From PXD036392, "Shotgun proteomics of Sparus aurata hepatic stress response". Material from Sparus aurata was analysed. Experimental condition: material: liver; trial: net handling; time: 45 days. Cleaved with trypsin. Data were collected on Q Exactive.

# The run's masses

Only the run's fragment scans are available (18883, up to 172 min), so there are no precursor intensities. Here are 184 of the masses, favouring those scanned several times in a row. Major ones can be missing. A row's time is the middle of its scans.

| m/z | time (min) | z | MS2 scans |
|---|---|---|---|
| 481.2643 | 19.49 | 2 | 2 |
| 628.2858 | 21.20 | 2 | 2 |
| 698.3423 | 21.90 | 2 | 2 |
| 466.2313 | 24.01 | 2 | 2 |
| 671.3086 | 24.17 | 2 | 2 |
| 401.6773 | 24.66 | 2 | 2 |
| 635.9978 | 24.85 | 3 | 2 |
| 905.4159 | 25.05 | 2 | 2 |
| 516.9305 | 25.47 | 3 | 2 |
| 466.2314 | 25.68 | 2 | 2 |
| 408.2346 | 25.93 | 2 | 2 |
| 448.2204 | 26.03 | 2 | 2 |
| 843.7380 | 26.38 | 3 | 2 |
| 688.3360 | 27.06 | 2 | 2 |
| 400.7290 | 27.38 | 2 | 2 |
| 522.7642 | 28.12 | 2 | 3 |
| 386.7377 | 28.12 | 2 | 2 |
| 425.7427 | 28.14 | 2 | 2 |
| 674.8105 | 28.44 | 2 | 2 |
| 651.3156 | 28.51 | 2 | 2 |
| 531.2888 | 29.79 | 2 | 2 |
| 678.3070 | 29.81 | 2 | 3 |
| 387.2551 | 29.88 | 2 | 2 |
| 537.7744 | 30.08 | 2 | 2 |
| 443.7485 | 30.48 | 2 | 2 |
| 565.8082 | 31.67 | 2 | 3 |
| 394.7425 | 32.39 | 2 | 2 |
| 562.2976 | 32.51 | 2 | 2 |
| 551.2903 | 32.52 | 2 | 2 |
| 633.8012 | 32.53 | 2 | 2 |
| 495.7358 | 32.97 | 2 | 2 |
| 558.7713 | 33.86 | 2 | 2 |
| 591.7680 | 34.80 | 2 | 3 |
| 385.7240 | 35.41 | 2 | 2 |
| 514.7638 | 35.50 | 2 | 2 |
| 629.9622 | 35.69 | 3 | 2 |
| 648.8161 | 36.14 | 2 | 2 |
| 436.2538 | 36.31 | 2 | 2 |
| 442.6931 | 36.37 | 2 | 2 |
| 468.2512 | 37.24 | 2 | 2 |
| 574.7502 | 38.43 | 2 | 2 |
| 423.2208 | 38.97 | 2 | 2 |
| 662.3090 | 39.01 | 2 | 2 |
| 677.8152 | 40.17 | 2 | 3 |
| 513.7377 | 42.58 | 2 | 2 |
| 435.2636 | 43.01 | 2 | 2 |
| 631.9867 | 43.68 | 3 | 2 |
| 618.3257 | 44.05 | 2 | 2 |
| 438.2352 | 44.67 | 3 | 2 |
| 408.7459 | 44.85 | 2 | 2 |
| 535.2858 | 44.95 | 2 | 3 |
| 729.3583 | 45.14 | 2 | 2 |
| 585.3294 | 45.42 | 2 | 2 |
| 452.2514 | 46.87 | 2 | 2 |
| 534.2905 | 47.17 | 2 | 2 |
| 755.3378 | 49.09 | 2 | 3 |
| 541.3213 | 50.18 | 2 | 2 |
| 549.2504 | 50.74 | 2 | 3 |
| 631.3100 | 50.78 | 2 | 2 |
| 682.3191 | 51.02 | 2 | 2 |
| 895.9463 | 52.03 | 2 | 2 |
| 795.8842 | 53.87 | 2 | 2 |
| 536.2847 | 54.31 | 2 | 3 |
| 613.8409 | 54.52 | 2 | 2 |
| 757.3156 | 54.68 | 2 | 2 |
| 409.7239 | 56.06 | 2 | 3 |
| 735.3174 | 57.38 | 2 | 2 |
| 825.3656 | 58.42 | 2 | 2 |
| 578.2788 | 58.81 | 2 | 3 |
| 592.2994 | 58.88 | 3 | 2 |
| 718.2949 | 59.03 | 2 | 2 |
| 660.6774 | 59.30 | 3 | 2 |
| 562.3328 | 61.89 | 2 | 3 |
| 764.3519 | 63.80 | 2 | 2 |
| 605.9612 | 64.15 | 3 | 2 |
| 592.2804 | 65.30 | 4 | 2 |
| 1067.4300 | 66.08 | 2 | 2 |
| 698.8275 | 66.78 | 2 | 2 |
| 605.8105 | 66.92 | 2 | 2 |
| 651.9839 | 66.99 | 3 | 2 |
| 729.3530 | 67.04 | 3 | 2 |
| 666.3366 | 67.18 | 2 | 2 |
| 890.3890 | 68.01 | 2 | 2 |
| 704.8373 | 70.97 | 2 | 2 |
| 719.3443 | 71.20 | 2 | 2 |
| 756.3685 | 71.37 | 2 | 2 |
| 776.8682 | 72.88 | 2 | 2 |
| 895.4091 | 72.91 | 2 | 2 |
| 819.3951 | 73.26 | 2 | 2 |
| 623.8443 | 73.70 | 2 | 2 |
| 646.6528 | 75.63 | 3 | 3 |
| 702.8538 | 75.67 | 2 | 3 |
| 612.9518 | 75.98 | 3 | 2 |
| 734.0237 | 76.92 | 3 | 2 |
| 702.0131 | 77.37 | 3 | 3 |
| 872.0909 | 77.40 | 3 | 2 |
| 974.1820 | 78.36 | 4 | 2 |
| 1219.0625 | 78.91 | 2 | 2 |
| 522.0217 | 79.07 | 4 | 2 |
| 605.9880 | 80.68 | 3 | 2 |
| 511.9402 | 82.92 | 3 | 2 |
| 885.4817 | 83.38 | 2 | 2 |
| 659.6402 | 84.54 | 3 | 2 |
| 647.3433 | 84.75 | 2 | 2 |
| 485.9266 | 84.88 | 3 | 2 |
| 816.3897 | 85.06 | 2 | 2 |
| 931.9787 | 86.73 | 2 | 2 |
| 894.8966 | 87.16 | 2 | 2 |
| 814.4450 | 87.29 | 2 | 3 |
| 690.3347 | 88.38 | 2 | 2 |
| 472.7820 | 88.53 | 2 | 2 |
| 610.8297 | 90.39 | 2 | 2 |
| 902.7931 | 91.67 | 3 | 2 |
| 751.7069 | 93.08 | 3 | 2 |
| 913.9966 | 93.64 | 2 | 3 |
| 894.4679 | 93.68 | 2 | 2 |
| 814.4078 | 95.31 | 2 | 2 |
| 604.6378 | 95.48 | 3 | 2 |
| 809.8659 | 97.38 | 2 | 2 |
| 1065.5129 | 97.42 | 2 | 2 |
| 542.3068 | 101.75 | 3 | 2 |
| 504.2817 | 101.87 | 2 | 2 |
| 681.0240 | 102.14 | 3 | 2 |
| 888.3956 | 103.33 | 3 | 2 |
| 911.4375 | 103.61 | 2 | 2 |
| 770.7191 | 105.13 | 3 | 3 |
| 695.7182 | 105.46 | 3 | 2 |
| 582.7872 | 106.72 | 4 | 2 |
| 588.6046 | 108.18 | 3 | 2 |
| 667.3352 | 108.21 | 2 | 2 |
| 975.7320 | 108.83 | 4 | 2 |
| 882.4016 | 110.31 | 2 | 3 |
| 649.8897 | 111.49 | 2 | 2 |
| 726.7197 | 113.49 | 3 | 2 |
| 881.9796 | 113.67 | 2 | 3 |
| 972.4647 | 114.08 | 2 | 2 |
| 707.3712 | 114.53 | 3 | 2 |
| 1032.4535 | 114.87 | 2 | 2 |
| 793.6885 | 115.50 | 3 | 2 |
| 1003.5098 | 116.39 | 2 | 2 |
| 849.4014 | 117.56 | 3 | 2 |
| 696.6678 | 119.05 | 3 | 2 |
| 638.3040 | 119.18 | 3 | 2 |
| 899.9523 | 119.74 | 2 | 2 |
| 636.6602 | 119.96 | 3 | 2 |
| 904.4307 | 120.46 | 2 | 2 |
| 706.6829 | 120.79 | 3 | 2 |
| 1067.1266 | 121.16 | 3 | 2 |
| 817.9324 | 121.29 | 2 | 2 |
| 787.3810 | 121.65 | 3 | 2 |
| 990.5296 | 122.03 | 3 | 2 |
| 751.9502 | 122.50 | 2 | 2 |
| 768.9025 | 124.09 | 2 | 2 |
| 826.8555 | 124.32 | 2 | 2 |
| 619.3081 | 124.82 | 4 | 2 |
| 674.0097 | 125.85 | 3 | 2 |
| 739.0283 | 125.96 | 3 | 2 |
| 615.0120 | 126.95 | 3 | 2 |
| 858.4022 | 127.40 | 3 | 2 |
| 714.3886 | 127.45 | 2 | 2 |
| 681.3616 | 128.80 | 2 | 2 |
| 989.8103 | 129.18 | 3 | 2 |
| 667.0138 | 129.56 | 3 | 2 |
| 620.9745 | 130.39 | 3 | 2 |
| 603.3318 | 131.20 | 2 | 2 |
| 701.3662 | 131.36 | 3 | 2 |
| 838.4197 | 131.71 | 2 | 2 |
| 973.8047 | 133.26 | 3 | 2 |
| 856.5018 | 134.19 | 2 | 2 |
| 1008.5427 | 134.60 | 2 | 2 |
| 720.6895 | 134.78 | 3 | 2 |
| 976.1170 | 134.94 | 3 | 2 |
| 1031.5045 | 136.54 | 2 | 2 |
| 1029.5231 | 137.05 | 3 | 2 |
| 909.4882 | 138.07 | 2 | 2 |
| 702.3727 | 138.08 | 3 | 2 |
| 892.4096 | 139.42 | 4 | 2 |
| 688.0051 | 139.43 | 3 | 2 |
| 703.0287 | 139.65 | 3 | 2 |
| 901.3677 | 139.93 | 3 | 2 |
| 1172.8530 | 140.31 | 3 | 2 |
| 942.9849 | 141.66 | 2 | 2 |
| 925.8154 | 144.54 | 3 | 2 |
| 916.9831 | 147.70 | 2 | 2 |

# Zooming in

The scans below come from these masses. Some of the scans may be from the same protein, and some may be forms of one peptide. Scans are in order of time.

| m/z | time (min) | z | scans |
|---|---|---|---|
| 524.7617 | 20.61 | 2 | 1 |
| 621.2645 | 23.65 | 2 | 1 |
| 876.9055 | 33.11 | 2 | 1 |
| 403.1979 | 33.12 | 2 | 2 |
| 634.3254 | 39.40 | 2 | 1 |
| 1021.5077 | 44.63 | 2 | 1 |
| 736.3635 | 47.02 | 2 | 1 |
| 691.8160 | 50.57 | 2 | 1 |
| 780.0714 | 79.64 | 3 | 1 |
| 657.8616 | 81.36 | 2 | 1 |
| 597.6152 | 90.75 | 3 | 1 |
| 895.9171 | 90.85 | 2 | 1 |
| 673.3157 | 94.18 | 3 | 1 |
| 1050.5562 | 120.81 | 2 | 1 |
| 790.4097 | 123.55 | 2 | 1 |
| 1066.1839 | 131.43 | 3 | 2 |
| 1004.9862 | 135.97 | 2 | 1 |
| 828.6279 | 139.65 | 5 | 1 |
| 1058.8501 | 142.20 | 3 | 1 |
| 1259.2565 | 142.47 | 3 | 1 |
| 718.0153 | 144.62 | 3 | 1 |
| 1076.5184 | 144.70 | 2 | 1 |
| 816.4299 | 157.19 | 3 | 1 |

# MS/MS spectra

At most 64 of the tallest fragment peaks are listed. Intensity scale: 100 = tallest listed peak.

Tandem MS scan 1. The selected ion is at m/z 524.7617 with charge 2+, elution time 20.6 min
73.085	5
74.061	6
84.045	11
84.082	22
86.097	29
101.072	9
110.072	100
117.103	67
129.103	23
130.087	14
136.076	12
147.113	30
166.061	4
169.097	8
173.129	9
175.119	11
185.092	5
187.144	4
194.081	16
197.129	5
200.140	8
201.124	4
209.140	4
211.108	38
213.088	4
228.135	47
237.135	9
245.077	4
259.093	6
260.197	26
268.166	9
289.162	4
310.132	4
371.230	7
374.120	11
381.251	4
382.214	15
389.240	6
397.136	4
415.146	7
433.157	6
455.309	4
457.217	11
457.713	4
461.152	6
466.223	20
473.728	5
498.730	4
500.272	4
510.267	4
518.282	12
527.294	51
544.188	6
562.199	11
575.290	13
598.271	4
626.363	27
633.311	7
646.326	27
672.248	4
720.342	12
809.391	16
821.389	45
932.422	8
Interpretation: VQTSDEEIK - 0.99
From: Epoxide hydrolase 1 (LOC115596303, A0A671YVR0)
Fragment matches:
73.085	5	none
74.061	6	imm T
84.045	11	imm E-H2O
84.082	22	imm K-NH3
86.097	29	imm L/I
101.072	9	imm Q
110.072	100	none
117.103	67	none
129.103	23	y1-H2O
130.087	14	y1-NH3
136.076	12	none
147.113	30	y1
166.061	4	none
169.097	8	none
173.129	9	none
175.119	11	none
185.092	5	none
187.144	4	none
194.081	16	none
197.129	5	none
200.140	8	a2
201.124	4	none
209.140	4	none
211.108	38	b2-NH3
213.088	4	none
228.135	47	b2
237.135	9	none
245.077	4	none
259.093	6	none
260.197	26	y2
268.166	9	none
289.162	4	none
310.132	4	none
371.230	7	y3-H2O
374.120	11	internal DEE
381.251	4	none
382.214	15	none
389.240	6	y3
397.136	4	none
415.146	7	none
433.157	6	internal TSDE
455.309	4	none
457.217	11	none
457.713	4	none
461.152	6	internal SDEE
466.223	20	y8-H2O++
473.728	5	none
498.730	4	none
500.272	4	y4-H2O
510.267	4	none
518.282	12	y4
527.294	51	none
544.188	6	none
562.199	11	none
575.290	13	none
598.271	4	none
626.363	27	none
633.311	7	y5
646.326	27	none
672.248	4	none
720.342	12	y6
809.391	16	none
821.389	45	y7
932.422	8	y8-NH3

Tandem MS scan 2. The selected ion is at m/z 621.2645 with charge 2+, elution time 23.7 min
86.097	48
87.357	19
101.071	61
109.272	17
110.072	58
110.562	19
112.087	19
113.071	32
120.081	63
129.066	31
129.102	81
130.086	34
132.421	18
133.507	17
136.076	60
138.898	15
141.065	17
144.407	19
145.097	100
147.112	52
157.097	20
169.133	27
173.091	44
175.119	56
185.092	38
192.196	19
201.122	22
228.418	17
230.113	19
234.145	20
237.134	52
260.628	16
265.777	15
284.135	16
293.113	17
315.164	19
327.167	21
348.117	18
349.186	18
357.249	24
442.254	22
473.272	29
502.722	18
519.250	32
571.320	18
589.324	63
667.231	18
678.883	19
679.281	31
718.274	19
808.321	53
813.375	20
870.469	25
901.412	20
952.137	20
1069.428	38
Interpretation: TAGGFEC[+57.0215]TQDR - 0.99
From: Ectonucleotide pyrophosphatase/phosphodiesterase 2 (enpp2l, A0A671UCD7)
Fragment matches:
86.097	48	none
87.357	19	none
101.071	61	imm Q
109.272	17	none
110.072	58	none
110.562	19	none
112.087	19	imm R-NH3
113.071	32	none
120.081	63	imm F
129.066	31	none
129.102	81	none
130.086	34	none
132.421	18	none
133.507	17	none
136.076	60	none
138.898	15	none
141.065	17	none
144.407	19	none
145.097	100	a2
147.112	52	none
157.097	20	none
169.133	27	none
173.091	44	b2
175.119	56	y1
185.092	38	none
192.196	19	none
201.122	22	none
228.418	17	none
230.113	19	b3
234.145	20	none
237.134	52	none
260.628	16	none
265.777	15	none
284.135	16	none
293.113	17	none
315.164	19	none
327.167	21	none
348.117	18	none
349.186	18	none
357.249	24	none
442.254	22	none
473.272	29	none
502.722	18	none
519.250	32	y4
571.320	18	none
589.324	63	none
667.231	18	none
678.883	19	none
679.281	31	y5
718.274	19	none
808.321	53	y6
813.375	20	none
870.469	25	none
901.412	20	none
952.137	20	none
1069.428	38	y9

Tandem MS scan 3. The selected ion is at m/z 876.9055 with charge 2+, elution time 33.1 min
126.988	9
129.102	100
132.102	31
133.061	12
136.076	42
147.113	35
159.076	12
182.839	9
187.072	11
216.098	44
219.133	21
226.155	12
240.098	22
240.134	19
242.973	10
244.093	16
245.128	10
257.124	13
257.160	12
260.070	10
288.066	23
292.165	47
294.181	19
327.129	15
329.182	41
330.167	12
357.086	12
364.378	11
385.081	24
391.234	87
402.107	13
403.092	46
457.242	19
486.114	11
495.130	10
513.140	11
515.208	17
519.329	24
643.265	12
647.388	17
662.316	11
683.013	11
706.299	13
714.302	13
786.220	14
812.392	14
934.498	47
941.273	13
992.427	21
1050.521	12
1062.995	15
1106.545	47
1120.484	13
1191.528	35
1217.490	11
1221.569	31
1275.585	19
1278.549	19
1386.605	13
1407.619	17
Interpretation: GEYKPSGSADQASQQSL - 0.99
From: Fructose-bisphosphate aldolase B (aldob, P53447)
Fragment matches:
126.988	9	none
129.102	100	none
132.102	31	y1
133.061	12	none
136.076	42	imm Y
147.113	35	none
159.076	12	a2
182.839	9	none
187.072	11	b2
216.098	44	internal GSA
219.133	21	y2
226.155	12	none
240.098	22	none
240.134	19	none
242.973	10	none
244.093	16	none
245.128	10	none
257.124	13	none
257.160	12	none
260.070	10	none
288.066	23	none
292.165	47	none
294.181	19	none
327.129	15	none
329.182	41	y3-H2O
330.167	12	y3-NH3
357.086	12	none
364.378	11	none
385.081	24	none
391.234	87	none
402.107	13	none
403.092	46	none
457.242	19	y4-H2O
486.114	11	none
495.130	10	none
513.140	11	none
515.208	17	internal PSGSAD
519.329	24	none
643.265	12	none
647.388	17	none
662.316	11	b6
683.013	11	none
706.299	13	none
714.302	13	none
786.220	14	none
812.392	14	none
934.498	47	none
941.273	13	none
992.427	21	b10
1050.521	12	none
1062.995	15	none
1106.545	47	none
1120.484	13	b11
1191.528	35	b12
1217.490	11	none
1221.569	31	none
1275.585	19	y13
1278.549	19	b13
1386.605	13	none
1407.619	17	none

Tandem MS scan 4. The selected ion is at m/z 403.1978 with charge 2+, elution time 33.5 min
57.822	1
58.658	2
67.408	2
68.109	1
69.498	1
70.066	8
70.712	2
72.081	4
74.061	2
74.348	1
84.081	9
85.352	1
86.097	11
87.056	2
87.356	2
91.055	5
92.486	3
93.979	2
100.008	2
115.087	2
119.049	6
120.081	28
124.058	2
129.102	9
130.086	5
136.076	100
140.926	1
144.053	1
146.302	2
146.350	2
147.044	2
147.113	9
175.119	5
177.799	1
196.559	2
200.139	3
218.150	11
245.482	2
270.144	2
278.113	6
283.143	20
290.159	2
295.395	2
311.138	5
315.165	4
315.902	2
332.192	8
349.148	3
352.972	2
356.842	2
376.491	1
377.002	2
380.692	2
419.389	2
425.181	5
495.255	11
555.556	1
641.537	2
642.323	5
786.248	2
Interpretation: unassigned

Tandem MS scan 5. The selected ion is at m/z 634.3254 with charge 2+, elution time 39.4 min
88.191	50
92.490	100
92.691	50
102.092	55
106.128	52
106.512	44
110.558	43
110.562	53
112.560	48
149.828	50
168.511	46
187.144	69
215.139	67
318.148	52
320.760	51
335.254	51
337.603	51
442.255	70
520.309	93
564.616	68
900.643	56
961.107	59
Interpretation: ITSESTEPYIK - 0.60
From: Apolipoprotein B (APOB, A0A671VIR8), if the peptide is right
Fragment matches:
88.191	50	none
92.490	100	none
92.691	50	none
102.092	55	none
106.128	52	none
106.512	44	none
110.558	43	none
110.562	53	none
112.560	48	none
149.828	50	none
168.511	46	none
187.144	69	a2
215.139	67	b2
318.148	52	none
320.760	51	none
335.254	51	none
337.603	51	none
442.255	70	none
520.309	93	y4
564.616	68	none
900.643	56	none
961.107	59	none

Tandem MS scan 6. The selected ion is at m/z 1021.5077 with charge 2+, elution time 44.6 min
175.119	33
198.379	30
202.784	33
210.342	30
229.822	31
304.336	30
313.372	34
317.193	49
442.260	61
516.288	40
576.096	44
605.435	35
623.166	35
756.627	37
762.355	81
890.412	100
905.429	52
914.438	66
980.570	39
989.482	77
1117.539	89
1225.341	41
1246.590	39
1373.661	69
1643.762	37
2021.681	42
Interpretation: ITPTQQQQQVQMDAQAAR - 0.99
From: Toll interacting protein (TOLLIP, A0A671UBH9)
Fragment matches:
175.119	33	y1
198.379	30	none
202.784	33	none
210.342	30	none
229.822	31	none
304.336	30	none
313.372	34	none
317.193	49	y3
442.260	61	none
516.288	40	y5
576.096	44	none
605.435	35	none
623.166	35	none
756.627	37	none
762.355	81	y7
890.412	100	y8
905.429	52	y16-H2O++
914.438	66	y16++
980.570	39	none
989.482	77	y9
1117.539	89	y10
1225.341	41	none
1246.590	39	none
1373.661	69	y12
1643.762	37	none
2021.681	42	none

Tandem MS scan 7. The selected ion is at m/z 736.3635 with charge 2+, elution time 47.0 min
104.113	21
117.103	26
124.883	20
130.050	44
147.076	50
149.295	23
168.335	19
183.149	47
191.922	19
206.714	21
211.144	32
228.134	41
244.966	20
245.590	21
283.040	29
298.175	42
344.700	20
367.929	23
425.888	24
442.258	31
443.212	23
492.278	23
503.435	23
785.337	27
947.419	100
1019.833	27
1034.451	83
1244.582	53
Interpretation: VQPLSPESEAC[+57.0215]VR - 0.90
From: Ectonucleotide pyrophosphatase/phosphodiesterase 1 (enpp1, A0A671UQT9)
Fragment matches:
104.113	21	none
117.103	26	none
124.883	20	none
130.050	44	none
147.076	50	none
149.295	23	none
168.335	19	none
183.149	47	none
191.922	19	none
206.714	21	none
211.144	32	none
228.134	41	b2
244.966	20	none
245.590	21	none
283.040	29	none
298.175	42	internal PLS
344.700	20	none
367.929	23	none
425.888	24	none
442.258	31	none
443.212	23	none
492.278	23	none
503.435	23	none
785.337	27	none
947.419	100	y8
1019.833	27	none
1034.451	83	y9
1244.582	53	y11

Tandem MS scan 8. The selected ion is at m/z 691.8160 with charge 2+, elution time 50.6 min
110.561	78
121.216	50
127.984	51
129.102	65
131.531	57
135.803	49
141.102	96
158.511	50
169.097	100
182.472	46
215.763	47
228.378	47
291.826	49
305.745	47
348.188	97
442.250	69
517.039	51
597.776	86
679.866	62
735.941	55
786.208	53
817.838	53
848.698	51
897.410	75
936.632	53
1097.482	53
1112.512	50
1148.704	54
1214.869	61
Interpretation: TSPAEFEC[+57.0215]INSK - 0.90
From: Copine-3 (CPNE3, A0A671Z1F3)
Fragment matches:
110.561	78	none
121.216	50	none
127.984	51	none
129.102	65	y1-H2O
131.531	57	none
135.803	49	none
141.102	96	none
158.511	50	none
169.097	100	none
182.472	46	none
215.763	47	none
228.378	47	none
291.826	49	none
305.745	47	none
348.188	97	y3
442.250	69	none
517.039	51	none
597.776	86	y10++
679.866	62	none
735.941	55	none
786.208	53	none
817.838	53	none
848.698	51	none
897.410	75	y7
936.632	53	none
1097.482	53	y9
1112.512	50	none
1148.704	54	none
1214.869	61	none

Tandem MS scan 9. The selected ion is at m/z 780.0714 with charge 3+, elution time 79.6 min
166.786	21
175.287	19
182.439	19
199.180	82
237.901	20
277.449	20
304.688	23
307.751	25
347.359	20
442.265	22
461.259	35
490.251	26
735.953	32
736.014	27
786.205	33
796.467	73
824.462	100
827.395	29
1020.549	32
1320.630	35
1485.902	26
Interpretation: GSEVVRPVPPPEEQVFTVDEK - 0.60
From: Peroxisomal carnitine O-octanoyltransferase (CROT, A0A671UQM5), if the peptide is right
Fragment matches:
166.786	21	none
175.287	19	none
182.439	19	none
199.180	82	none
237.901	20	none
277.449	20	none
304.688	23	none
307.751	25	none
347.359	20	none
442.265	22	none
461.259	35	b9++
490.251	26	y4
735.953	32	none
736.014	27	none
786.205	33	none
796.467	73	a8
824.462	100	b8
827.395	29	none
1020.549	32	none
1320.630	35	y11
1485.902	26	none

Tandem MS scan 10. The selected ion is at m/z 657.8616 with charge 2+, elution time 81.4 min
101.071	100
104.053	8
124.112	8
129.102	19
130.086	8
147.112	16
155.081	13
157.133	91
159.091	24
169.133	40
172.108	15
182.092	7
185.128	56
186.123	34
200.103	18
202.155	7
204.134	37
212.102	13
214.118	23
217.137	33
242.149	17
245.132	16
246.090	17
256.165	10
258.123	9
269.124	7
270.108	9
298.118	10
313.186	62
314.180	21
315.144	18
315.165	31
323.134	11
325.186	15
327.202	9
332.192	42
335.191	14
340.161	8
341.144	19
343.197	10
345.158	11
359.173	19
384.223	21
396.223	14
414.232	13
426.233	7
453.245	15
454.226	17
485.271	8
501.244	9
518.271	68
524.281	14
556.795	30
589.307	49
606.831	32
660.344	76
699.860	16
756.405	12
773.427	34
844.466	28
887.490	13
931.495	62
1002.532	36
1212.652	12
Interpretation: ALQASALAAWQGK - 0.99
From: Fructose-bisphosphate aldolase B (aldob, P53447)
Fragment matches:
101.071	100	imm Q
104.053	8	none
124.112	8	none
129.102	19	y1-H2O
130.086	8	y1-NH3
147.112	16	y1
155.081	13	none
157.133	91	a2
159.091	24	imm W
169.133	40	none
172.108	15	internal QA-CO
182.092	7	none
185.128	56	b2
186.123	34	y2-H2O
200.103	18	internal QA
202.155	7	none
204.134	37	y2
212.102	13	none
214.118	23	none
217.137	33	none
242.149	17	internal LQ
245.132	16	none
246.090	17	none
256.165	10	internal ALA
258.123	9	internal AW
269.124	7	none
270.108	9	none
298.118	10	none
313.186	62	b3
314.180	21	y3-H2O
315.144	18	internal WQ
315.165	31	y3-NH3
323.134	11	none
325.186	15	none
327.202	9	internal ALAA
332.192	42	y3
335.191	14	none
340.161	8	none
341.144	19	none
343.197	10	internal ASAL
345.158	11	none
359.173	19	none
384.223	21	b4
396.223	14	none
414.232	13	none
426.233	7	none
453.245	15	b5-H2O
454.226	17	b5-NH3
485.271	8	none
501.244	9	y4-NH3
518.271	68	y4
524.281	14	b6-H2O
556.795	30	y11-H2O++
589.307	49	y5
606.831	32	none
660.344	76	y6
699.860	16	none
756.405	12	y7-NH3
773.427	34	y7
844.466	28	y8
887.490	13	none
931.495	62	y9
1002.532	36	y10
1212.652	12	none

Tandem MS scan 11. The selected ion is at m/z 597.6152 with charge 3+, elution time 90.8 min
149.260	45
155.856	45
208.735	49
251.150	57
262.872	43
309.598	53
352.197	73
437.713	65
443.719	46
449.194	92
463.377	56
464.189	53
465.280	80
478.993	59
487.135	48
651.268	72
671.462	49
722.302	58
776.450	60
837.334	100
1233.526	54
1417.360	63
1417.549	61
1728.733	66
Interpretation: TIHLFENVDAAMC[+57.0215]NR - 0.90
From: Hemopexin (hpxa, A0A671W147)
Fragment matches:
149.260	45	none
155.856	45	none
208.735	49	none
251.150	57	none
262.872	43	none
309.598	53	none
352.197	73	b3
437.713	65	none
443.719	46	none
449.194	92	y3
463.377	56	none
464.189	53	none
465.280	80	b4
478.993	59	none
487.135	48	none
651.268	72	y5
671.462	49	none
722.302	58	y6
776.450	60	none
837.334	100	y7
1233.526	54	none
1417.360	63	none
1417.549	61	none
1728.733	66	none

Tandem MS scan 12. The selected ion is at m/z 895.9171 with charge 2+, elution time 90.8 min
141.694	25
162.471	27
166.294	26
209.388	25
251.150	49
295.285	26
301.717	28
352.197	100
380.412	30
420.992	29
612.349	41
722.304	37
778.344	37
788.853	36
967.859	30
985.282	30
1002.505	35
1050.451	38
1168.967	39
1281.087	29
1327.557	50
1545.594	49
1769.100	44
Interpretation: TIHLFENVDAAMC[+57.0215]NR - 0.90
From: Hemopexin (hpxa, A0A671W147)
Fragment matches:
141.694	25	none
162.471	27	none
166.294	26	none
209.388	25	none
251.150	49	none
295.285	26	none
301.717	28	none
352.197	100	b3
380.412	30	none
420.992	29	none
612.349	41	b5
722.304	37	y6
778.344	37	none
788.853	36	y13++
967.859	30	none
985.282	30	none
1002.505	35	none
1050.451	38	y9
1168.967	39	none
1281.087	29	none
1327.557	50	none
1545.594	49	none
1769.100	44	none

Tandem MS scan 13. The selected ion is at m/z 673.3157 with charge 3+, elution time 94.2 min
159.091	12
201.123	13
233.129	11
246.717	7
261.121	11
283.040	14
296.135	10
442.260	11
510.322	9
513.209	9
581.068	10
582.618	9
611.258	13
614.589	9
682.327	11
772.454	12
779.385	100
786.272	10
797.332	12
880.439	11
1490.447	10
Interpretation: TGHWEWVNQTPYVMNR - 0.90
From: C-type lectin domain family 10 member A (CLEC10A, A0A0E3EKP6)
Fragment matches:
159.091	12	imm W
201.123	13	none
233.129	11	internal PY-CO
246.717	7	none
261.121	11	internal PY
283.040	14	none
296.135	10	b3
442.260	11	none
510.322	9	none
513.209	9	none
581.068	10	none
582.618	9	none
611.258	13	b5
614.589	9	none
682.327	11	y5
772.454	12	none
779.385	100	y6
786.272	10	none
797.332	12	b6
880.439	11	y7
1490.447	10	none

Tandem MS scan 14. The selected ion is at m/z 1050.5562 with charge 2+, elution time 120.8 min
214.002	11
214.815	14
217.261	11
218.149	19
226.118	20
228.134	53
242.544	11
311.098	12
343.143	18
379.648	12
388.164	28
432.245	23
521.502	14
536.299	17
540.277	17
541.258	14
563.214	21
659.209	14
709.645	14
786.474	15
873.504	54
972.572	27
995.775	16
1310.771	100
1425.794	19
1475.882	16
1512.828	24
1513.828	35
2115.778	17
Interpretation: VQC[+57.0215]SLSDPQLVSGALIDVAK - 0.99
From: Tripartite motif containing 35-12 (A0A671WMY2)
Fragment matches:
214.002	11	none
214.815	14	none
217.261	11	none
218.149	19	y2
226.118	20	internal PQ
228.134	53	b2
242.544	11	none
311.098	12	none
343.143	18	none
379.648	12	none
388.164	28	b3
432.245	23	y4
521.502	14	none
536.299	17	none
540.277	17	none
541.258	14	none
563.214	21	none
659.209	14	none
709.645	14	none
786.474	15	y8
873.504	54	y9
972.572	27	y10
995.775	16	none
1310.771	100	y13
1425.794	19	y14
1475.882	16	none
1512.828	24	y15
1513.828	35	y15 isotope
2115.778	17	none

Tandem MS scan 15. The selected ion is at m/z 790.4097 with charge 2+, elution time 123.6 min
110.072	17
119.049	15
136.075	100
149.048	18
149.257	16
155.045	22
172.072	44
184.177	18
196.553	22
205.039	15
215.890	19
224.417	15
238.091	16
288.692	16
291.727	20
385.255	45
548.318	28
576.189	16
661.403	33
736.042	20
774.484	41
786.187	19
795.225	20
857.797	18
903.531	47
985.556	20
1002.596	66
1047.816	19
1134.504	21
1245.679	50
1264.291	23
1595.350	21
Interpretation: NGYVKTC[+57.0215]VIPLC[+57.0215]R - 0.60
From: Phosphodiesterase (PDE3A, A0A671X4X7), if the peptide is right
Fragment matches:
110.072	17	none
119.049	15	none
136.075	100	imm Y
149.048	18	none
149.257	16	none
155.045	22	b2-NH3
172.072	44	b2
184.177	18	none
196.553	22	none
205.039	15	none
215.890	19	none
224.417	15	none
238.091	16	none
288.692	16	none
291.727	20	none
385.255	45	none
548.318	28	none
576.189	16	none
661.403	33	none
736.042	20	none
774.484	41	none
786.187	19	none
795.225	20	none
857.797	18	none
903.531	47	none
985.556	20	none
1002.596	66	none
1047.816	19	none
1134.504	21	none
1245.679	50	b11
1264.291	23	none
1595.350	21	none

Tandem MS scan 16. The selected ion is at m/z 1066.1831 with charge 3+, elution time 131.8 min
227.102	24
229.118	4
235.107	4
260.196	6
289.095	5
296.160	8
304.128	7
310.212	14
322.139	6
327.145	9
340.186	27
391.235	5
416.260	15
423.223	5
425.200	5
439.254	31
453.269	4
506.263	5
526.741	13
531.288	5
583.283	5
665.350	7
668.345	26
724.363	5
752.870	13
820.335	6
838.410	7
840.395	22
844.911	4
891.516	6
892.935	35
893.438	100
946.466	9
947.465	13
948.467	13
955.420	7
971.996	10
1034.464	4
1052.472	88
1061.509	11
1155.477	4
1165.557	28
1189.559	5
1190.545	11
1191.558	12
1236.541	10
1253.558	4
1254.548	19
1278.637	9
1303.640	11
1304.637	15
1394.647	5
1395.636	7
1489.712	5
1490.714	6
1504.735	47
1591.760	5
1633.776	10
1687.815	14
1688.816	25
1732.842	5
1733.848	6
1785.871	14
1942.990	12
Interpretation: YASIC[+57.0215]QM[+15.9949]N[+0.9840]GLVPIVEPEILPDGDHDLQR - 0.90
From: Fructose-bisphosphate aldolase B (aldob, P53447)
Fragment matches:
227.102	24	internal EP
229.118	4	internal VE
235.107	4	b2
260.196	6	none
289.095	5	internal C[+57.0215]Q
296.160	8	none
304.128	7	b3-H2O
310.212	14	internal LVP
322.139	6	b3
327.145	9	none
340.186	27	internal PEI
391.235	5	none
416.260	15	y3
423.223	5	none
425.200	5	none
439.254	31	internal PIVE
453.269	4	internal PEIL
506.263	5	none
526.741	13	y9++
531.288	5	y4
583.283	5	y10++
665.350	7	internal PIVEPE
668.345	26	y5
724.363	5	none
752.870	13	y13++
820.335	6	none
838.410	7	none
840.395	22	y7
844.911	4	none
891.516	6	none
892.935	35	none
893.438	100	none
946.466	9	none
947.465	13	none
948.467	13	none
955.420	7	y8
971.996	10	y17++
1034.464	4	y9-H2O
1052.472	88	y9
1061.509	11	none
1155.477	4	b10
1165.557	28	y10
1189.559	5	none
1190.545	11	b11-CH4SO
1191.558	12	b11-CH4SO isotope
1236.541	10	b11-H2O
1253.558	4	none
1254.548	19	b11
1278.637	9	y11
1303.640	11	none
1304.637	15	none
1394.647	5	none
1395.636	7	none
1489.712	5	none
1490.714	6	none
1504.735	47	y13
1591.760	5	none
1633.776	10	y14
1687.815	14	none
1688.816	25	none
1732.842	5	y15
1733.848	6	y15 isotope
1785.871	14	none
1942.990	12	y17

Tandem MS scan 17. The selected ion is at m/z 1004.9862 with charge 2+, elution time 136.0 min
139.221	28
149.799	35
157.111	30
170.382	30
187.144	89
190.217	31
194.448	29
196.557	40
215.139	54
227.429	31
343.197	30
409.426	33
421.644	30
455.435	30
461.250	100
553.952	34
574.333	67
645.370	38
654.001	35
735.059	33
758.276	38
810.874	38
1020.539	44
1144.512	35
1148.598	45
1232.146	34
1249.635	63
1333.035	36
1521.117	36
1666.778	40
Interpretation: TIQEC[+57.0215]QTGAMLMAIWQK - 0.99
From: Thymidine phosphorylase (TYMP, A0A671W724)
Fragment matches:
139.221	28	none
149.799	35	none
157.111	30	none
170.382	30	none
187.144	89	a2
190.217	31	none
194.448	29	none
196.557	40	none
215.139	54	b2
227.429	31	none
343.197	30	b3
409.426	33	none
421.644	30	none
455.435	30	none
461.250	100	y3
553.952	34	none
574.333	67	y4
645.370	38	y5
654.001	35	none
735.059	33	none
758.276	38	none
810.874	38	none
1020.539	44	y8
1144.512	35	none
1148.598	45	y10
1232.146	34	none
1249.635	63	y11
1333.035	36	none
1521.117	36	none
1666.778	40	y14

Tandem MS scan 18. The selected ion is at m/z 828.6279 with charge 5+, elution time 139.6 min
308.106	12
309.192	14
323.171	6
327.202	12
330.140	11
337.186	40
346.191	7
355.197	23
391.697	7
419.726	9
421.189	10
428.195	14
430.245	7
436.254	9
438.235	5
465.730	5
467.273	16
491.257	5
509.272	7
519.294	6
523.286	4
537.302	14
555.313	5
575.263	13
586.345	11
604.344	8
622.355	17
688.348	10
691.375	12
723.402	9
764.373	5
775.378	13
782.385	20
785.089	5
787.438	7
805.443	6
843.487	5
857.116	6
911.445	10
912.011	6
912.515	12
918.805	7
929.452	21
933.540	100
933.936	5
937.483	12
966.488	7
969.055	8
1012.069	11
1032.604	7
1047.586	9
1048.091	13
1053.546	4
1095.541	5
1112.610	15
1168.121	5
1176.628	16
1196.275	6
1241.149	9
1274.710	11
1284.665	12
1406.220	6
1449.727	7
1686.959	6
Interpretation: TVPASVPGIC[+57.0215]FLSGGQSEEEASIHLNAINQVPLHRPWK - 0.90
From: Fructose-bisphosphate aldolase B (aldob, P53447)
Fragment matches:
308.106	12	none
309.192	14	none
323.171	6	none
327.202	12	none
330.140	11	internal SGGQ
337.186	40	none
346.191	7	none
355.197	23	internal VPAS
391.697	7	none
419.726	9	none
421.189	10	internal IC[+57.0215]F
428.195	14	internal PGIC[+57.0215]
430.245	7	y3
436.254	9	none
438.235	5	b5-H2O
465.730	5	none
467.273	16	y7++
491.257	5	none
509.272	7	internal PASVPG
519.294	6	none
523.286	4	none
537.302	14	b6-H2O
555.313	5	b6
575.263	13	internal PGIC[+57.0215]F
586.345	11	y4
604.344	8	none
622.355	17	none
688.348	10	internal PGIC[+57.0215]FL
691.375	12	b8-H2O
723.402	9	y5
764.373	5	none
775.378	13	none
782.385	20	none
785.089	5	none
787.438	7	internal PLHRPW
805.443	6	none
843.487	5	y14++
857.116	6	none
911.445	10	none
912.011	6	y15++
912.515	12	y15++ isotope
918.805	7	none
929.452	21	none
933.540	100	y7
933.936	5	none
937.483	12	y25+++
966.488	7	y26+++
969.055	8	none
1012.069	11	y17++
1032.604	7	y8
1047.586	9	y18++
1048.091	13	y18++ isotope
1053.546	4	none
1095.541	5	none
1112.610	15	none
1168.121	5	y20-NH3++
1176.628	16	y20++
1196.275	6	none
1241.149	9	y21++
1274.710	11	y10
1284.665	12	y22++
1406.220	6	none
1449.727	7	none
1686.959	6	none

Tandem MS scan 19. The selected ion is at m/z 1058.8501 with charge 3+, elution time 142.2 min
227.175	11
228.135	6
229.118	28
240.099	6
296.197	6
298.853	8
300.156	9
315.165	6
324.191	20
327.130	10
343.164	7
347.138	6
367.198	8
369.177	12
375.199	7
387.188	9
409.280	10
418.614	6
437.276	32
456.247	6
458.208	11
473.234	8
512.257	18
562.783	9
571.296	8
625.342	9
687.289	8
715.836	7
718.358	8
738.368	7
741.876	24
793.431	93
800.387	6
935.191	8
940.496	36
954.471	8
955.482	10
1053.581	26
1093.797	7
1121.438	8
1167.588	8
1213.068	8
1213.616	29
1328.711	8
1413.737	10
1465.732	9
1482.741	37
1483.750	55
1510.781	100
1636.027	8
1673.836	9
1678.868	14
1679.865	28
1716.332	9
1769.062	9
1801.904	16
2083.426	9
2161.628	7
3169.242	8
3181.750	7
Interpretation: IDASANDINLSMQGAYPSLC[+57.0215]LFPALHAER - 0.99
From: Zgc:136472 (zgc:136472, A0A671XCP7)
Fragment matches:
227.175	11	none
228.135	6	internal IN
229.118	28	b2
240.099	6	none
296.197	6	none
298.853	8	none
300.156	9	b3
315.165	6	internal NLS
324.191	20	none
327.130	10	none
343.164	7	internal NDI
347.138	6	internal SMQ
367.198	8	none
369.177	12	b4-H2O
375.199	7	y3
387.188	9	b4
409.280	10	none
418.614	6	none
437.276	32	none
456.247	6	internal DINL
458.208	11	internal PSLC[+57.0215]
473.234	8	none
512.257	18	y4
562.783	9	none
571.296	8	none
625.342	9	y5
687.289	8	b7
715.836	7	none
718.358	8	internal PSLC[+57.0215]LF
738.368	7	none
741.876	24	none
793.431	93	y7
800.387	6	none
935.191	8	none
940.496	36	y8
954.471	8	none
955.482	10	none
1053.581	26	y9
1093.797	7	none
1121.438	8	none
1167.588	8	none
1213.068	8	none
1213.616	29	y10
1328.711	8	none
1413.737	10	y12
1465.732	9	none
1482.741	37	none
1483.750	55	none
1510.781	100	y13
1636.027	8	none
1673.836	9	y14
1678.868	14	none
1679.865	28	none
1716.332	9	none
1769.062	9	none
1801.904	16	y16
2083.426	9	none
2161.628	7	none
3169.242	8	none
3181.750	7	none

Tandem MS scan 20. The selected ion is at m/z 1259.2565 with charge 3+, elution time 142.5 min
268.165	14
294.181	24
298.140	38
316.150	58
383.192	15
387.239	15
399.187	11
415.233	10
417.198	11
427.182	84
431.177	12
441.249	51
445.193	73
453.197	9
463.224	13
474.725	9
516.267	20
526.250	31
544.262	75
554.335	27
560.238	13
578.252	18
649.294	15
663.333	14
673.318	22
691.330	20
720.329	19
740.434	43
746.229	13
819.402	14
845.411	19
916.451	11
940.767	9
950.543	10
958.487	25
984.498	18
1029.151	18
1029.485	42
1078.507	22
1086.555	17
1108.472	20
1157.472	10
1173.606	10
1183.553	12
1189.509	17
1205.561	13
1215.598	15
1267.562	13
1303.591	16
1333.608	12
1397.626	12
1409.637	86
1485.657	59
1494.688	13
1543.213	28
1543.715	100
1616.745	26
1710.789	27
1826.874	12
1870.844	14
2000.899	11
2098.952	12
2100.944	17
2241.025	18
Interpretation: DISEVFPGIPDHLDAAVEC[+57.0215]PKPEC[+57.0215]DEDSVIFFK - 0.99
From: Hemopexin (hpxa, A0A671W147)
Fragment matches:
268.165	14	internal PGI
294.181	24	y2
298.140	38	b3-H2O
316.150	58	b3
383.192	15	internal GIPD
387.239	15	none
399.187	11	none
415.233	10	internal FPGI
417.198	11	a4
427.182	84	b4-H2O
431.177	12	internal EDSV
441.249	51	y3
445.193	73	b4
453.197	9	none
463.224	13	none
474.725	9	none
516.267	20	a5
526.250	31	b5-H2O
544.262	75	b5
554.335	27	y4
560.238	13	none
578.252	18	none
649.294	15	internal PDHLDA
663.333	14	a6
673.318	22	b6-H2O
691.330	20	b6
720.329	19	none
740.434	43	y6
746.229	13	internal PEC[+57.0215]DED
819.402	14	none
845.411	19	b8
916.451	11	none
940.767	9	none
950.543	10	none
958.487	25	b9
984.498	18	y8
1029.151	18	none
1029.485	42	none
1078.507	22	none
1086.555	17	none
1108.472	20	none
1157.472	10	none
1173.606	10	none
1183.553	12	none
1189.509	17	none
1205.561	13	none
1215.598	15	none
1267.562	13	none
1303.591	16	y22++
1333.608	12	none
1397.626	12	none
1409.637	86	y24++
1485.657	59	y12
1494.688	13	y26++
1543.213	28	y27++
1543.715	100	y27++ isotope
1616.745	26	y28++
1710.789	27	y14
1826.874	12	none
1870.844	14	y15
2000.899	11	none
2098.952	12	y17
2100.944	17	none
2241.025	18	y19

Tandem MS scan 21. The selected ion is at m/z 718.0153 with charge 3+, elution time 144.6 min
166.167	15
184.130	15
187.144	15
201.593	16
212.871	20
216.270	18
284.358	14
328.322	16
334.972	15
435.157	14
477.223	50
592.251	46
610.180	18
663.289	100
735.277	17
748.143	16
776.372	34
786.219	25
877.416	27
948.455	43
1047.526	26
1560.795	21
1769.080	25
Interpretation: DDLFNTNATIVATLADAC[+57.0215]AR - 0.90
From: Malate dehydrogenase (MDH2, A0A671X6Z0)
Fragment matches:
166.167	15	none
184.130	15	none
187.144	15	none
201.593	16	none
212.871	20	none
216.270	18	none
284.358	14	none
328.322	16	none
334.972	15	none
435.157	14	none
477.223	50	y4
592.251	46	y5
610.180	18	none
663.289	100	y6
735.277	17	none
748.143	16	none
776.372	34	y7
786.219	25	none
877.416	27	y8
948.455	43	y9
1047.526	26	y10
1560.795	21	b15
1769.080	25	none

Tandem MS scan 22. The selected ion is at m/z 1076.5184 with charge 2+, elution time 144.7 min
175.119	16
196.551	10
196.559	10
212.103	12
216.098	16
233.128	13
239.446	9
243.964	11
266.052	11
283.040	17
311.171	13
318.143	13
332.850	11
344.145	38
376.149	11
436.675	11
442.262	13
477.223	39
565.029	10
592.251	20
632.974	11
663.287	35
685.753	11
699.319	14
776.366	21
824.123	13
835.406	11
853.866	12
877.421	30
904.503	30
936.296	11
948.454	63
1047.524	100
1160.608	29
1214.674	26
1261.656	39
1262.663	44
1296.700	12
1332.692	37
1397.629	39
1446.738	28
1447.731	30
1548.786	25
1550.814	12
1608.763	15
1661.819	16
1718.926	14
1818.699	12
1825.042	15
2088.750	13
The same neutral mass as scan 21, in a different charge state and at about the same time. Recurring here: scan 21's y4, y5, y6, y7, y8, y9 and y10.
Interpretation: DDLFNTNATIVATLADAC[+57.0215]AR - 0.99
From: Malate dehydrogenase (MDH2, A0A671X6Z0)
Fragment matches:
175.119	16	y1
196.551	10	none
196.559	10	none
212.103	12	none
216.098	16	internal NT
233.128	13	none
239.446	9	none
243.964	11	none
266.052	11	none
283.040	17	none
311.171	13	none
318.143	13	none
332.850	11	none
344.145	38	b3
376.149	11	none
436.675	11	none
442.262	13	none
477.223	39	y4
565.029	10	none
592.251	20	y5
632.974	11	none
663.287	35	y6
685.753	11	none
699.319	14	none
776.366	21	y7
824.123	13	none
835.406	11	none
853.866	12	none
877.421	30	y8
904.503	30	none
936.296	11	none
948.454	63	y9
1047.524	100	y10
1160.608	29	y11
1214.674	26	none
1261.656	39	y12
1262.663	44	y12 isotope
1296.700	12	none
1332.692	37	y13
1397.629	39	none
1446.738	28	y14
1447.731	30	y14 isotope
1548.786	25	none
1550.814	12	none
1608.763	15	none
1661.819	16	y16
1718.926	14	none
1818.699	12	none
1825.042	15	none
2088.750	13	none

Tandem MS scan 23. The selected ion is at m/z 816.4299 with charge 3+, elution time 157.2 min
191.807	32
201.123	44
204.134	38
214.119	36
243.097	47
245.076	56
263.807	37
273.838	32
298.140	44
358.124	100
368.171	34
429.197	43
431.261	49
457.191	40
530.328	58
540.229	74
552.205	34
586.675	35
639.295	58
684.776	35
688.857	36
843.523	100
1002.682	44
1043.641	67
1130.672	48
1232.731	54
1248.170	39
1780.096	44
Interpretation: [+42.0106]-AEDVTVSEETLTSSLSLLVNLGK - 0.90
From: Selenoprotein L (selenol, A0A671V8T0)
Fragment matches:
191.807	32	none
201.123	44	internal VT
204.134	38	y2
214.119	36	internal VN
243.097	47	b2
245.076	56	internal ED
263.807	37	none
273.838	32	none
298.140	44	none
358.124	100	b3
368.171	34	none
429.197	43	a4
431.261	49	y4
457.191	40	b4
530.328	58	y5
540.229	74	b5-H2O
552.205	34	none
586.675	35	none
639.295	58	b6-H2O
684.776	35	none
688.857	36	none
843.523	100	y8
1002.682	44	none
1043.641	67	y10
1130.672	48	y11
1232.731	54	none
1248.170	39	none
1780.096	44	none

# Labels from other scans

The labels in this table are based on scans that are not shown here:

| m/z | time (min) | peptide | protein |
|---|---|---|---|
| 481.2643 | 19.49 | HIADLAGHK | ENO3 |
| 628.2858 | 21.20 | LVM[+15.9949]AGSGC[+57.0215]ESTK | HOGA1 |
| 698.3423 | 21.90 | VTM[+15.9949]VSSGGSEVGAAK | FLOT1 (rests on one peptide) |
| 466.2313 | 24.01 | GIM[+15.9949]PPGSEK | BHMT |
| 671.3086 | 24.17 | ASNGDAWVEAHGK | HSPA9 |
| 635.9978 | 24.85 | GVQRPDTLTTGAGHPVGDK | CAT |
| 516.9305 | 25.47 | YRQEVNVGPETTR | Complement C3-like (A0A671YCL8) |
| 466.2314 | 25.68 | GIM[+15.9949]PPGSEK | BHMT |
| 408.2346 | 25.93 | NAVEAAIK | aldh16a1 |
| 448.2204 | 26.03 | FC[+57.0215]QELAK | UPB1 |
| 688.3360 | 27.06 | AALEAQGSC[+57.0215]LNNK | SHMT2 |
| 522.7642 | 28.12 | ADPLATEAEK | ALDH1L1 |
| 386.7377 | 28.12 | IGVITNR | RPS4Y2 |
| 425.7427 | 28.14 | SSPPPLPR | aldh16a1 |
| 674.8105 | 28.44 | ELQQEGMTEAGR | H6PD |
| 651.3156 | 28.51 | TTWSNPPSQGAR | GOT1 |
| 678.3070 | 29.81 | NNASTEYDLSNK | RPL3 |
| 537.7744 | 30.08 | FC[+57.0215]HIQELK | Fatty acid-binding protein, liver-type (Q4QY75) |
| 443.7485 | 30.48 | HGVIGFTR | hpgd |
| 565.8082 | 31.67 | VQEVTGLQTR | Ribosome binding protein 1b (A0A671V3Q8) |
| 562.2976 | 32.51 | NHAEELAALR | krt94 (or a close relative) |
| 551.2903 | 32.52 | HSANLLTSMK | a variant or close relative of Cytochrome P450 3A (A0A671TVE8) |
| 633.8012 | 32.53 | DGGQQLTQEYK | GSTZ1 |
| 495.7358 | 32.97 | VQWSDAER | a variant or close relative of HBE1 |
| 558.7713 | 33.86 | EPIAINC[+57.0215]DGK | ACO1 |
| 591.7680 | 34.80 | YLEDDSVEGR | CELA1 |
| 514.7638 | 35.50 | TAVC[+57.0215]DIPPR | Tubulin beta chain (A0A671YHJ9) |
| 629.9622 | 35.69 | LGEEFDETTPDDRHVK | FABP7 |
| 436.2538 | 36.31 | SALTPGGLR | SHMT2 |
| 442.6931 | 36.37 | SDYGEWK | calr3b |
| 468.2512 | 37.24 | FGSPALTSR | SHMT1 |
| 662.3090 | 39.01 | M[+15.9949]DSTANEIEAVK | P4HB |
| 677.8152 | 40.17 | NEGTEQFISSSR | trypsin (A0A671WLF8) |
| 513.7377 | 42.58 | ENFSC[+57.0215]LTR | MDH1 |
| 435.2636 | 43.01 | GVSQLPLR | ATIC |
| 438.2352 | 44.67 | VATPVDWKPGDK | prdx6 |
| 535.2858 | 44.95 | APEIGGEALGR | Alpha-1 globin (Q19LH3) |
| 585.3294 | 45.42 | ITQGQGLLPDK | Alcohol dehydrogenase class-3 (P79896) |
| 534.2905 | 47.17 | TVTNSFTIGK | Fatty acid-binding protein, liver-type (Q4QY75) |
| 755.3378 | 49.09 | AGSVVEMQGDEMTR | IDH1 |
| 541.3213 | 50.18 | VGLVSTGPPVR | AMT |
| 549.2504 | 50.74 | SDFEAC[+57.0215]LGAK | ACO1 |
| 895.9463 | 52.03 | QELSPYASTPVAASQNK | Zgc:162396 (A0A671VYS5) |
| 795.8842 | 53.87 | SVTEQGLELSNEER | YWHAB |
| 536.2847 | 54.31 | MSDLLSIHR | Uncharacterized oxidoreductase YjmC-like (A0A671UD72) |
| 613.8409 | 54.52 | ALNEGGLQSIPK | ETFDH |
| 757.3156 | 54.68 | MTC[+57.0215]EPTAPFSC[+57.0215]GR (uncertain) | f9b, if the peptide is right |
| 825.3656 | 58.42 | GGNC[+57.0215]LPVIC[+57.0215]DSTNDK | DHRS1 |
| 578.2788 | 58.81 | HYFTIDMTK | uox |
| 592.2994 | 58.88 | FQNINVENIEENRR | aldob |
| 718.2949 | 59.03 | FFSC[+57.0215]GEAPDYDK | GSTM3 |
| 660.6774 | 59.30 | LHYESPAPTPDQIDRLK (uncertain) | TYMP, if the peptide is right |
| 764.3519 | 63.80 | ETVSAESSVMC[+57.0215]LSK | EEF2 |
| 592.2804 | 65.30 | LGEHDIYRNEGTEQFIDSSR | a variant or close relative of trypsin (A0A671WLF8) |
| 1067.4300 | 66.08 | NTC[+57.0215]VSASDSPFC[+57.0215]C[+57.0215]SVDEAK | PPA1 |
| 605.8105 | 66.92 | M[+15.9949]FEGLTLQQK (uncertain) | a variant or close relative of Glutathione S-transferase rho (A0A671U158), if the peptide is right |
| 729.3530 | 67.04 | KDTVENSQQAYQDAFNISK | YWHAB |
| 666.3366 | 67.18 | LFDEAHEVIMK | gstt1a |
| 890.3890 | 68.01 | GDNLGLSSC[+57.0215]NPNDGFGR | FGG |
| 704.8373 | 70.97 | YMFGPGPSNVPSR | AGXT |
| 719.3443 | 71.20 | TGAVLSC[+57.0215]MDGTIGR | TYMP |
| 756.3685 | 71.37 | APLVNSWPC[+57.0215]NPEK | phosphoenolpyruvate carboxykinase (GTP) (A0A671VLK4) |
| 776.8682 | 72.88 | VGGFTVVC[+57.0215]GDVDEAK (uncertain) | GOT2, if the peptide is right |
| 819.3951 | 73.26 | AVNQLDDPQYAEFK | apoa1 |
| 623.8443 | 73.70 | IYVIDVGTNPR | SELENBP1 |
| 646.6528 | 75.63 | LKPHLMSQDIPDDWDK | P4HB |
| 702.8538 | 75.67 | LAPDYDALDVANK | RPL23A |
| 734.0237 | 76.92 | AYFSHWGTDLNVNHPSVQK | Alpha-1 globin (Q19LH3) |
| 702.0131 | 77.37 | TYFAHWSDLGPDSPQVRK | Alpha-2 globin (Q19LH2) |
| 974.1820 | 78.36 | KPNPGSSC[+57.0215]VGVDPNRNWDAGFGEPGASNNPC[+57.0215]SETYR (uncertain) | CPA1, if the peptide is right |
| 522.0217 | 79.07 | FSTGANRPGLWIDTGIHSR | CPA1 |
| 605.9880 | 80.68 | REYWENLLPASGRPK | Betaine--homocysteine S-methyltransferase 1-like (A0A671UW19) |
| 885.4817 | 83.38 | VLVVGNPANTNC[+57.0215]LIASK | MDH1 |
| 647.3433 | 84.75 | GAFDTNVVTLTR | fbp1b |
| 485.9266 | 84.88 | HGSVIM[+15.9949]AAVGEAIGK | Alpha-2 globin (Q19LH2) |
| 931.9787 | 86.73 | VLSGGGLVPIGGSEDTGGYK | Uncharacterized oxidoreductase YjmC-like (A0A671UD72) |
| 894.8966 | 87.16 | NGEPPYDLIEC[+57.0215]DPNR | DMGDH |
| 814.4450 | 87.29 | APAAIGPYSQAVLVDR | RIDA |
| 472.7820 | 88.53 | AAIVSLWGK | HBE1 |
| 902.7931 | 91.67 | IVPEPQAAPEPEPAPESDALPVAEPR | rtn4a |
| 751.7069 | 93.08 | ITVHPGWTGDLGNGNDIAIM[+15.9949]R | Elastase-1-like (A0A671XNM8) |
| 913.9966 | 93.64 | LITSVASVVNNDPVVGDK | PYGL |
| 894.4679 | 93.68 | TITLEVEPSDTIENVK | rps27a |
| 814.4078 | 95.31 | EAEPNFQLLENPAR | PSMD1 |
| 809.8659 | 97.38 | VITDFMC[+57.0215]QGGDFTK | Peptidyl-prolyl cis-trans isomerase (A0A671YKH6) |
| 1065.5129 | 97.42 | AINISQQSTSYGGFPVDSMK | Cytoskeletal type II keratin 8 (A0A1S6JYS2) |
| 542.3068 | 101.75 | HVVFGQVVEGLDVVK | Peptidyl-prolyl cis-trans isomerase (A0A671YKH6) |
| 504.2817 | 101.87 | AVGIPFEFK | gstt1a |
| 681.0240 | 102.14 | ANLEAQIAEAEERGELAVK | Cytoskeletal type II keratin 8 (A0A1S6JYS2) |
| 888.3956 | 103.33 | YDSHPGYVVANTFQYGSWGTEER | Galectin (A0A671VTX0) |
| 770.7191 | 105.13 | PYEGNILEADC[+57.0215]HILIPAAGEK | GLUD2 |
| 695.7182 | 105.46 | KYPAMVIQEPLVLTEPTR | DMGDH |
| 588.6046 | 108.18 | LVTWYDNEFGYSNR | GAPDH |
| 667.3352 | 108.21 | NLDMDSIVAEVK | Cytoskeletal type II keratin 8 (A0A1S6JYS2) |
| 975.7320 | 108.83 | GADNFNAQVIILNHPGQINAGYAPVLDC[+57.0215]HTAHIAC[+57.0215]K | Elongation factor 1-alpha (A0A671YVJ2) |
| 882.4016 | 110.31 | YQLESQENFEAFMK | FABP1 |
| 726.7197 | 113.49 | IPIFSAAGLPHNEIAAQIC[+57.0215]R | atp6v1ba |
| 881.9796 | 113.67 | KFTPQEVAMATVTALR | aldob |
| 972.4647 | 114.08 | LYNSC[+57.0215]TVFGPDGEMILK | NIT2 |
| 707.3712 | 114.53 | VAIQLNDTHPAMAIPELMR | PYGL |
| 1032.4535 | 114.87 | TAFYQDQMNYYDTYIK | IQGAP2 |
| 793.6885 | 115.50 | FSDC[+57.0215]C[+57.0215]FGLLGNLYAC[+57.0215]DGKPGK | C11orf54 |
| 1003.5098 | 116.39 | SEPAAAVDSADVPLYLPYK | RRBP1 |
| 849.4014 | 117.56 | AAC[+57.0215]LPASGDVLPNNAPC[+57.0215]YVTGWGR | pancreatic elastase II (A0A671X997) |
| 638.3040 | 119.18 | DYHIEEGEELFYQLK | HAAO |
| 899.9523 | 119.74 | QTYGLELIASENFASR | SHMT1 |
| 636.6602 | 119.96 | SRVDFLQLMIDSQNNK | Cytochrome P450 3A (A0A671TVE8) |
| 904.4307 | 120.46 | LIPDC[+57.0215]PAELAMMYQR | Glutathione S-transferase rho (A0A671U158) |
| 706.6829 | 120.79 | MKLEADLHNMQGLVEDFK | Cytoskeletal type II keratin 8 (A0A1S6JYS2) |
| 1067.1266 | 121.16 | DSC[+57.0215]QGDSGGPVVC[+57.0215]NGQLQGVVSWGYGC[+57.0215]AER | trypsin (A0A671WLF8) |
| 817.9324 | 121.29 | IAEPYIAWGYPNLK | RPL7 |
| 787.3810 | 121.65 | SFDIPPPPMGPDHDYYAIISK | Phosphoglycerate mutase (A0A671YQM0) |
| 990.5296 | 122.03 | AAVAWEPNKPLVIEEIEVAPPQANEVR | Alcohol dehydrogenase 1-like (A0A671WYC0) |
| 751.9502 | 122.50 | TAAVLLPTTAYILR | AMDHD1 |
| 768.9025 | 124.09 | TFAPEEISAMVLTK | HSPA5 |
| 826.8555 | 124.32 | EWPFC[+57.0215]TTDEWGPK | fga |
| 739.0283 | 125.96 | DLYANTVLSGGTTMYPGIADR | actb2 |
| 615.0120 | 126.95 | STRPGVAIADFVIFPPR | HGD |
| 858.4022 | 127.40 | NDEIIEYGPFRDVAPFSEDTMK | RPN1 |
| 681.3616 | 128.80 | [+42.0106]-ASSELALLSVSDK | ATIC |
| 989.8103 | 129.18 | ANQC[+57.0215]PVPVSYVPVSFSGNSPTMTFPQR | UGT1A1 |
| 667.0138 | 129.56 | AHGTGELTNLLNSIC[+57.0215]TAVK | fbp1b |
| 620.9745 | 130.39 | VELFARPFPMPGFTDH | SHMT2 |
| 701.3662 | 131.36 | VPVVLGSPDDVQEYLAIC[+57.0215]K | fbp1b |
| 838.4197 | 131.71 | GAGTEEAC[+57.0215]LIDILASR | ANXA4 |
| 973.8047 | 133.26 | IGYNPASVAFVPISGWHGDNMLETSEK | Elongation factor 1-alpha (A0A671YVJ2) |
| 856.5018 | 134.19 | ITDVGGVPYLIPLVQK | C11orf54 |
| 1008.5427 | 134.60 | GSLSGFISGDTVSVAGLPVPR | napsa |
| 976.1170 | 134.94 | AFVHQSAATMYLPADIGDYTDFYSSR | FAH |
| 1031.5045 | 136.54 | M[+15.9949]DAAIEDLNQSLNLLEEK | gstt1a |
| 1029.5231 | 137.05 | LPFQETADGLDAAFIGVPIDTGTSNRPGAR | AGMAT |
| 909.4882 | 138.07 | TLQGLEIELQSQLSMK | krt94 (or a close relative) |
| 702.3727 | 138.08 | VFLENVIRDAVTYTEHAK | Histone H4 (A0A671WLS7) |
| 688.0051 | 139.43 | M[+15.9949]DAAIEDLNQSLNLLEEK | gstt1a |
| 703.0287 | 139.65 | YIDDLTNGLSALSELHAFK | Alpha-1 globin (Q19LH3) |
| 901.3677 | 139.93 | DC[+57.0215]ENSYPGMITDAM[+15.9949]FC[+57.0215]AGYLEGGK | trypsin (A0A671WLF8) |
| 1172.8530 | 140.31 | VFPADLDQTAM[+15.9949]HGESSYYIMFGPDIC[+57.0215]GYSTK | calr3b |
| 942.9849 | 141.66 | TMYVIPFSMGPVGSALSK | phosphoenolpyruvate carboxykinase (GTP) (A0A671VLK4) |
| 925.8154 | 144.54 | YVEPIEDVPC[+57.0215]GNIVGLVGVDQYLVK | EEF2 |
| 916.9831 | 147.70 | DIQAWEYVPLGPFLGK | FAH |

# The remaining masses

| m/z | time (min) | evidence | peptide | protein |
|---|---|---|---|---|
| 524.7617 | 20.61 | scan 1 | VQTSDEEIK | Epoxide hydrolase 1 (A0A671YVR0) |
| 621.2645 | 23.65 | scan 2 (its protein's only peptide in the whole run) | TAGGFEC[+57.0215]TQDR | enpp2l (rests on one peptide) |
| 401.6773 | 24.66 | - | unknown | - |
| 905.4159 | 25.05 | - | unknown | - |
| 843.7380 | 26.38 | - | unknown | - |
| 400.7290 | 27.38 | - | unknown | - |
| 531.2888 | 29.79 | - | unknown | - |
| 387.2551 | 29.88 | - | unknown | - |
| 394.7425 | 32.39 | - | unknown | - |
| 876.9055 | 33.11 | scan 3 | GEYKPSGSADQASQQSL | aldob |
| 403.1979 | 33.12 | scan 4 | unknown | - |
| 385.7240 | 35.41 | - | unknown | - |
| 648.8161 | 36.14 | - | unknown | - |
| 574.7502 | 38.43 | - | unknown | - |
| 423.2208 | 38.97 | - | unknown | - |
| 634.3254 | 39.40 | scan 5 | ITSESTEPYIK (uncertain) | APOB, if the peptide is right |
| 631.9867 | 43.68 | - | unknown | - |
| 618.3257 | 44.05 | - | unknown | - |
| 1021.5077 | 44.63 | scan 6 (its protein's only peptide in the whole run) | ITPTQQQQQVQMDAQAAR | TOLLIP (rests on one peptide) |
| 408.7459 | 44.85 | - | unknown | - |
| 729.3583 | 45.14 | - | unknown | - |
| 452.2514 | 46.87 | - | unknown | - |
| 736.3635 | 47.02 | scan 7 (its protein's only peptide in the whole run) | VQPLSPESEAC[+57.0215]VR | enpp1 (rests on one peptide) |
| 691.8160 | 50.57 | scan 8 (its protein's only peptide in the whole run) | TSPAEFEC[+57.0215]INSK | CPNE3 (rests on one peptide) |
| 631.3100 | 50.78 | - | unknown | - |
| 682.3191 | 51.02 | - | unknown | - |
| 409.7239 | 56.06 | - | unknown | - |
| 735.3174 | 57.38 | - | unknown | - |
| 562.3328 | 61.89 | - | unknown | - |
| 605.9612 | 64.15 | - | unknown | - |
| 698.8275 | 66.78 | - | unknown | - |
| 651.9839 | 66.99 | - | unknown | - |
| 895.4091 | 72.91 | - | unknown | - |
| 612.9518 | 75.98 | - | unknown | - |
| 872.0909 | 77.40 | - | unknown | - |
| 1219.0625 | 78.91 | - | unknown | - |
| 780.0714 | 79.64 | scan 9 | GSEVVRPVPPPEEQVFTVDEK (uncertain) | CROT, if the peptide is right |
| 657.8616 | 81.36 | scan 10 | ALQASALAAWQGK | aldob |
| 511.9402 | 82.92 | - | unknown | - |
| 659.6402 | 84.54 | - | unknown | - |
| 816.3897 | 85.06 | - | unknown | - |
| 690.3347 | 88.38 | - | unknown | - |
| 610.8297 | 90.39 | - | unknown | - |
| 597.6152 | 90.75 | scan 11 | TIHLFENVDAAMC[+57.0215]NR | hpxa |
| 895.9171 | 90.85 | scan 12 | TIHLFENVDAAMC[+57.0215]NR | hpxa |
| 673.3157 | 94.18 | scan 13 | TGHWEWVNQTPYVMNR | CLEC10A |
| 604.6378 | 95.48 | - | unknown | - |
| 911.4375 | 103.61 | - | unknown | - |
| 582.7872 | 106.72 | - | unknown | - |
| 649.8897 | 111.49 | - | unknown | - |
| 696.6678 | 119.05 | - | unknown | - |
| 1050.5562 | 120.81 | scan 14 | VQC[+57.0215]SLSDPQLVSGALIDVAK | Tripartite motif containing 35-12 (A0A671WMY2) |
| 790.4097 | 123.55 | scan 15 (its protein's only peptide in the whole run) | NGYVKTC[+57.0215]VIPLC[+57.0215]R (uncertain) | PDE3A, if the peptide is right (rests on one peptide) |
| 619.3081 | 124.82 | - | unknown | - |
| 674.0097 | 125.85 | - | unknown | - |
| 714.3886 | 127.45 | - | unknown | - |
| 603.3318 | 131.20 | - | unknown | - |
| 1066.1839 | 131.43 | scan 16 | YASIC[+57.0215]QM[+15.9949]N[+0.9840]GLVPIVEPEILPDGDHDLQR | aldob |
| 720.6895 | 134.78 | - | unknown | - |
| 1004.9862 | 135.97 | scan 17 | TIQEC[+57.0215]QTGAMLMAIWQK | TYMP |
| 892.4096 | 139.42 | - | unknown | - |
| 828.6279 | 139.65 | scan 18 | TVPASVPGIC[+57.0215]FLSGGQSEEEASIHLNAINQVPLHRPWK | aldob |
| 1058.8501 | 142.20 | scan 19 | IDASANDINLSMQGAYPSLC[+57.0215]LFPALHAER | Zgc:136472 (A0A671XCP7) |
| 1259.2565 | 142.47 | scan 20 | DISEVFPGIPDHLDAAVEC[+57.0215]PKPEC[+57.0215]DEDSVIFFK | hpxa |
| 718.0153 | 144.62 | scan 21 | DDLFNTNATIVATLADAC[+57.0215]AR | MDH2 |
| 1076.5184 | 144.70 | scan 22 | DDLFNTNATIVATLADAC[+57.0215]AR | MDH2 |
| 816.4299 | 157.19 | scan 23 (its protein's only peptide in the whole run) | [+42.0106]-AEDVTVSEETLTSSLSLLVNLGK | selenol (rests on one peptide) |

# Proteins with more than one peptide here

- Scans 3, 10, 16 and 18: 4 peptides of Fructose-bisphosphate aldolase B (aldob, P53447). These scans cover residues 174-201, 260-297, 305-317 and 341-357 of its 364 residues.
- Scans 11, 12 and 20: 2 peptides of Hemopexin (hpxa, A0A671W147). These scans cover residues 121-153 and 370-384 of its 425 residues.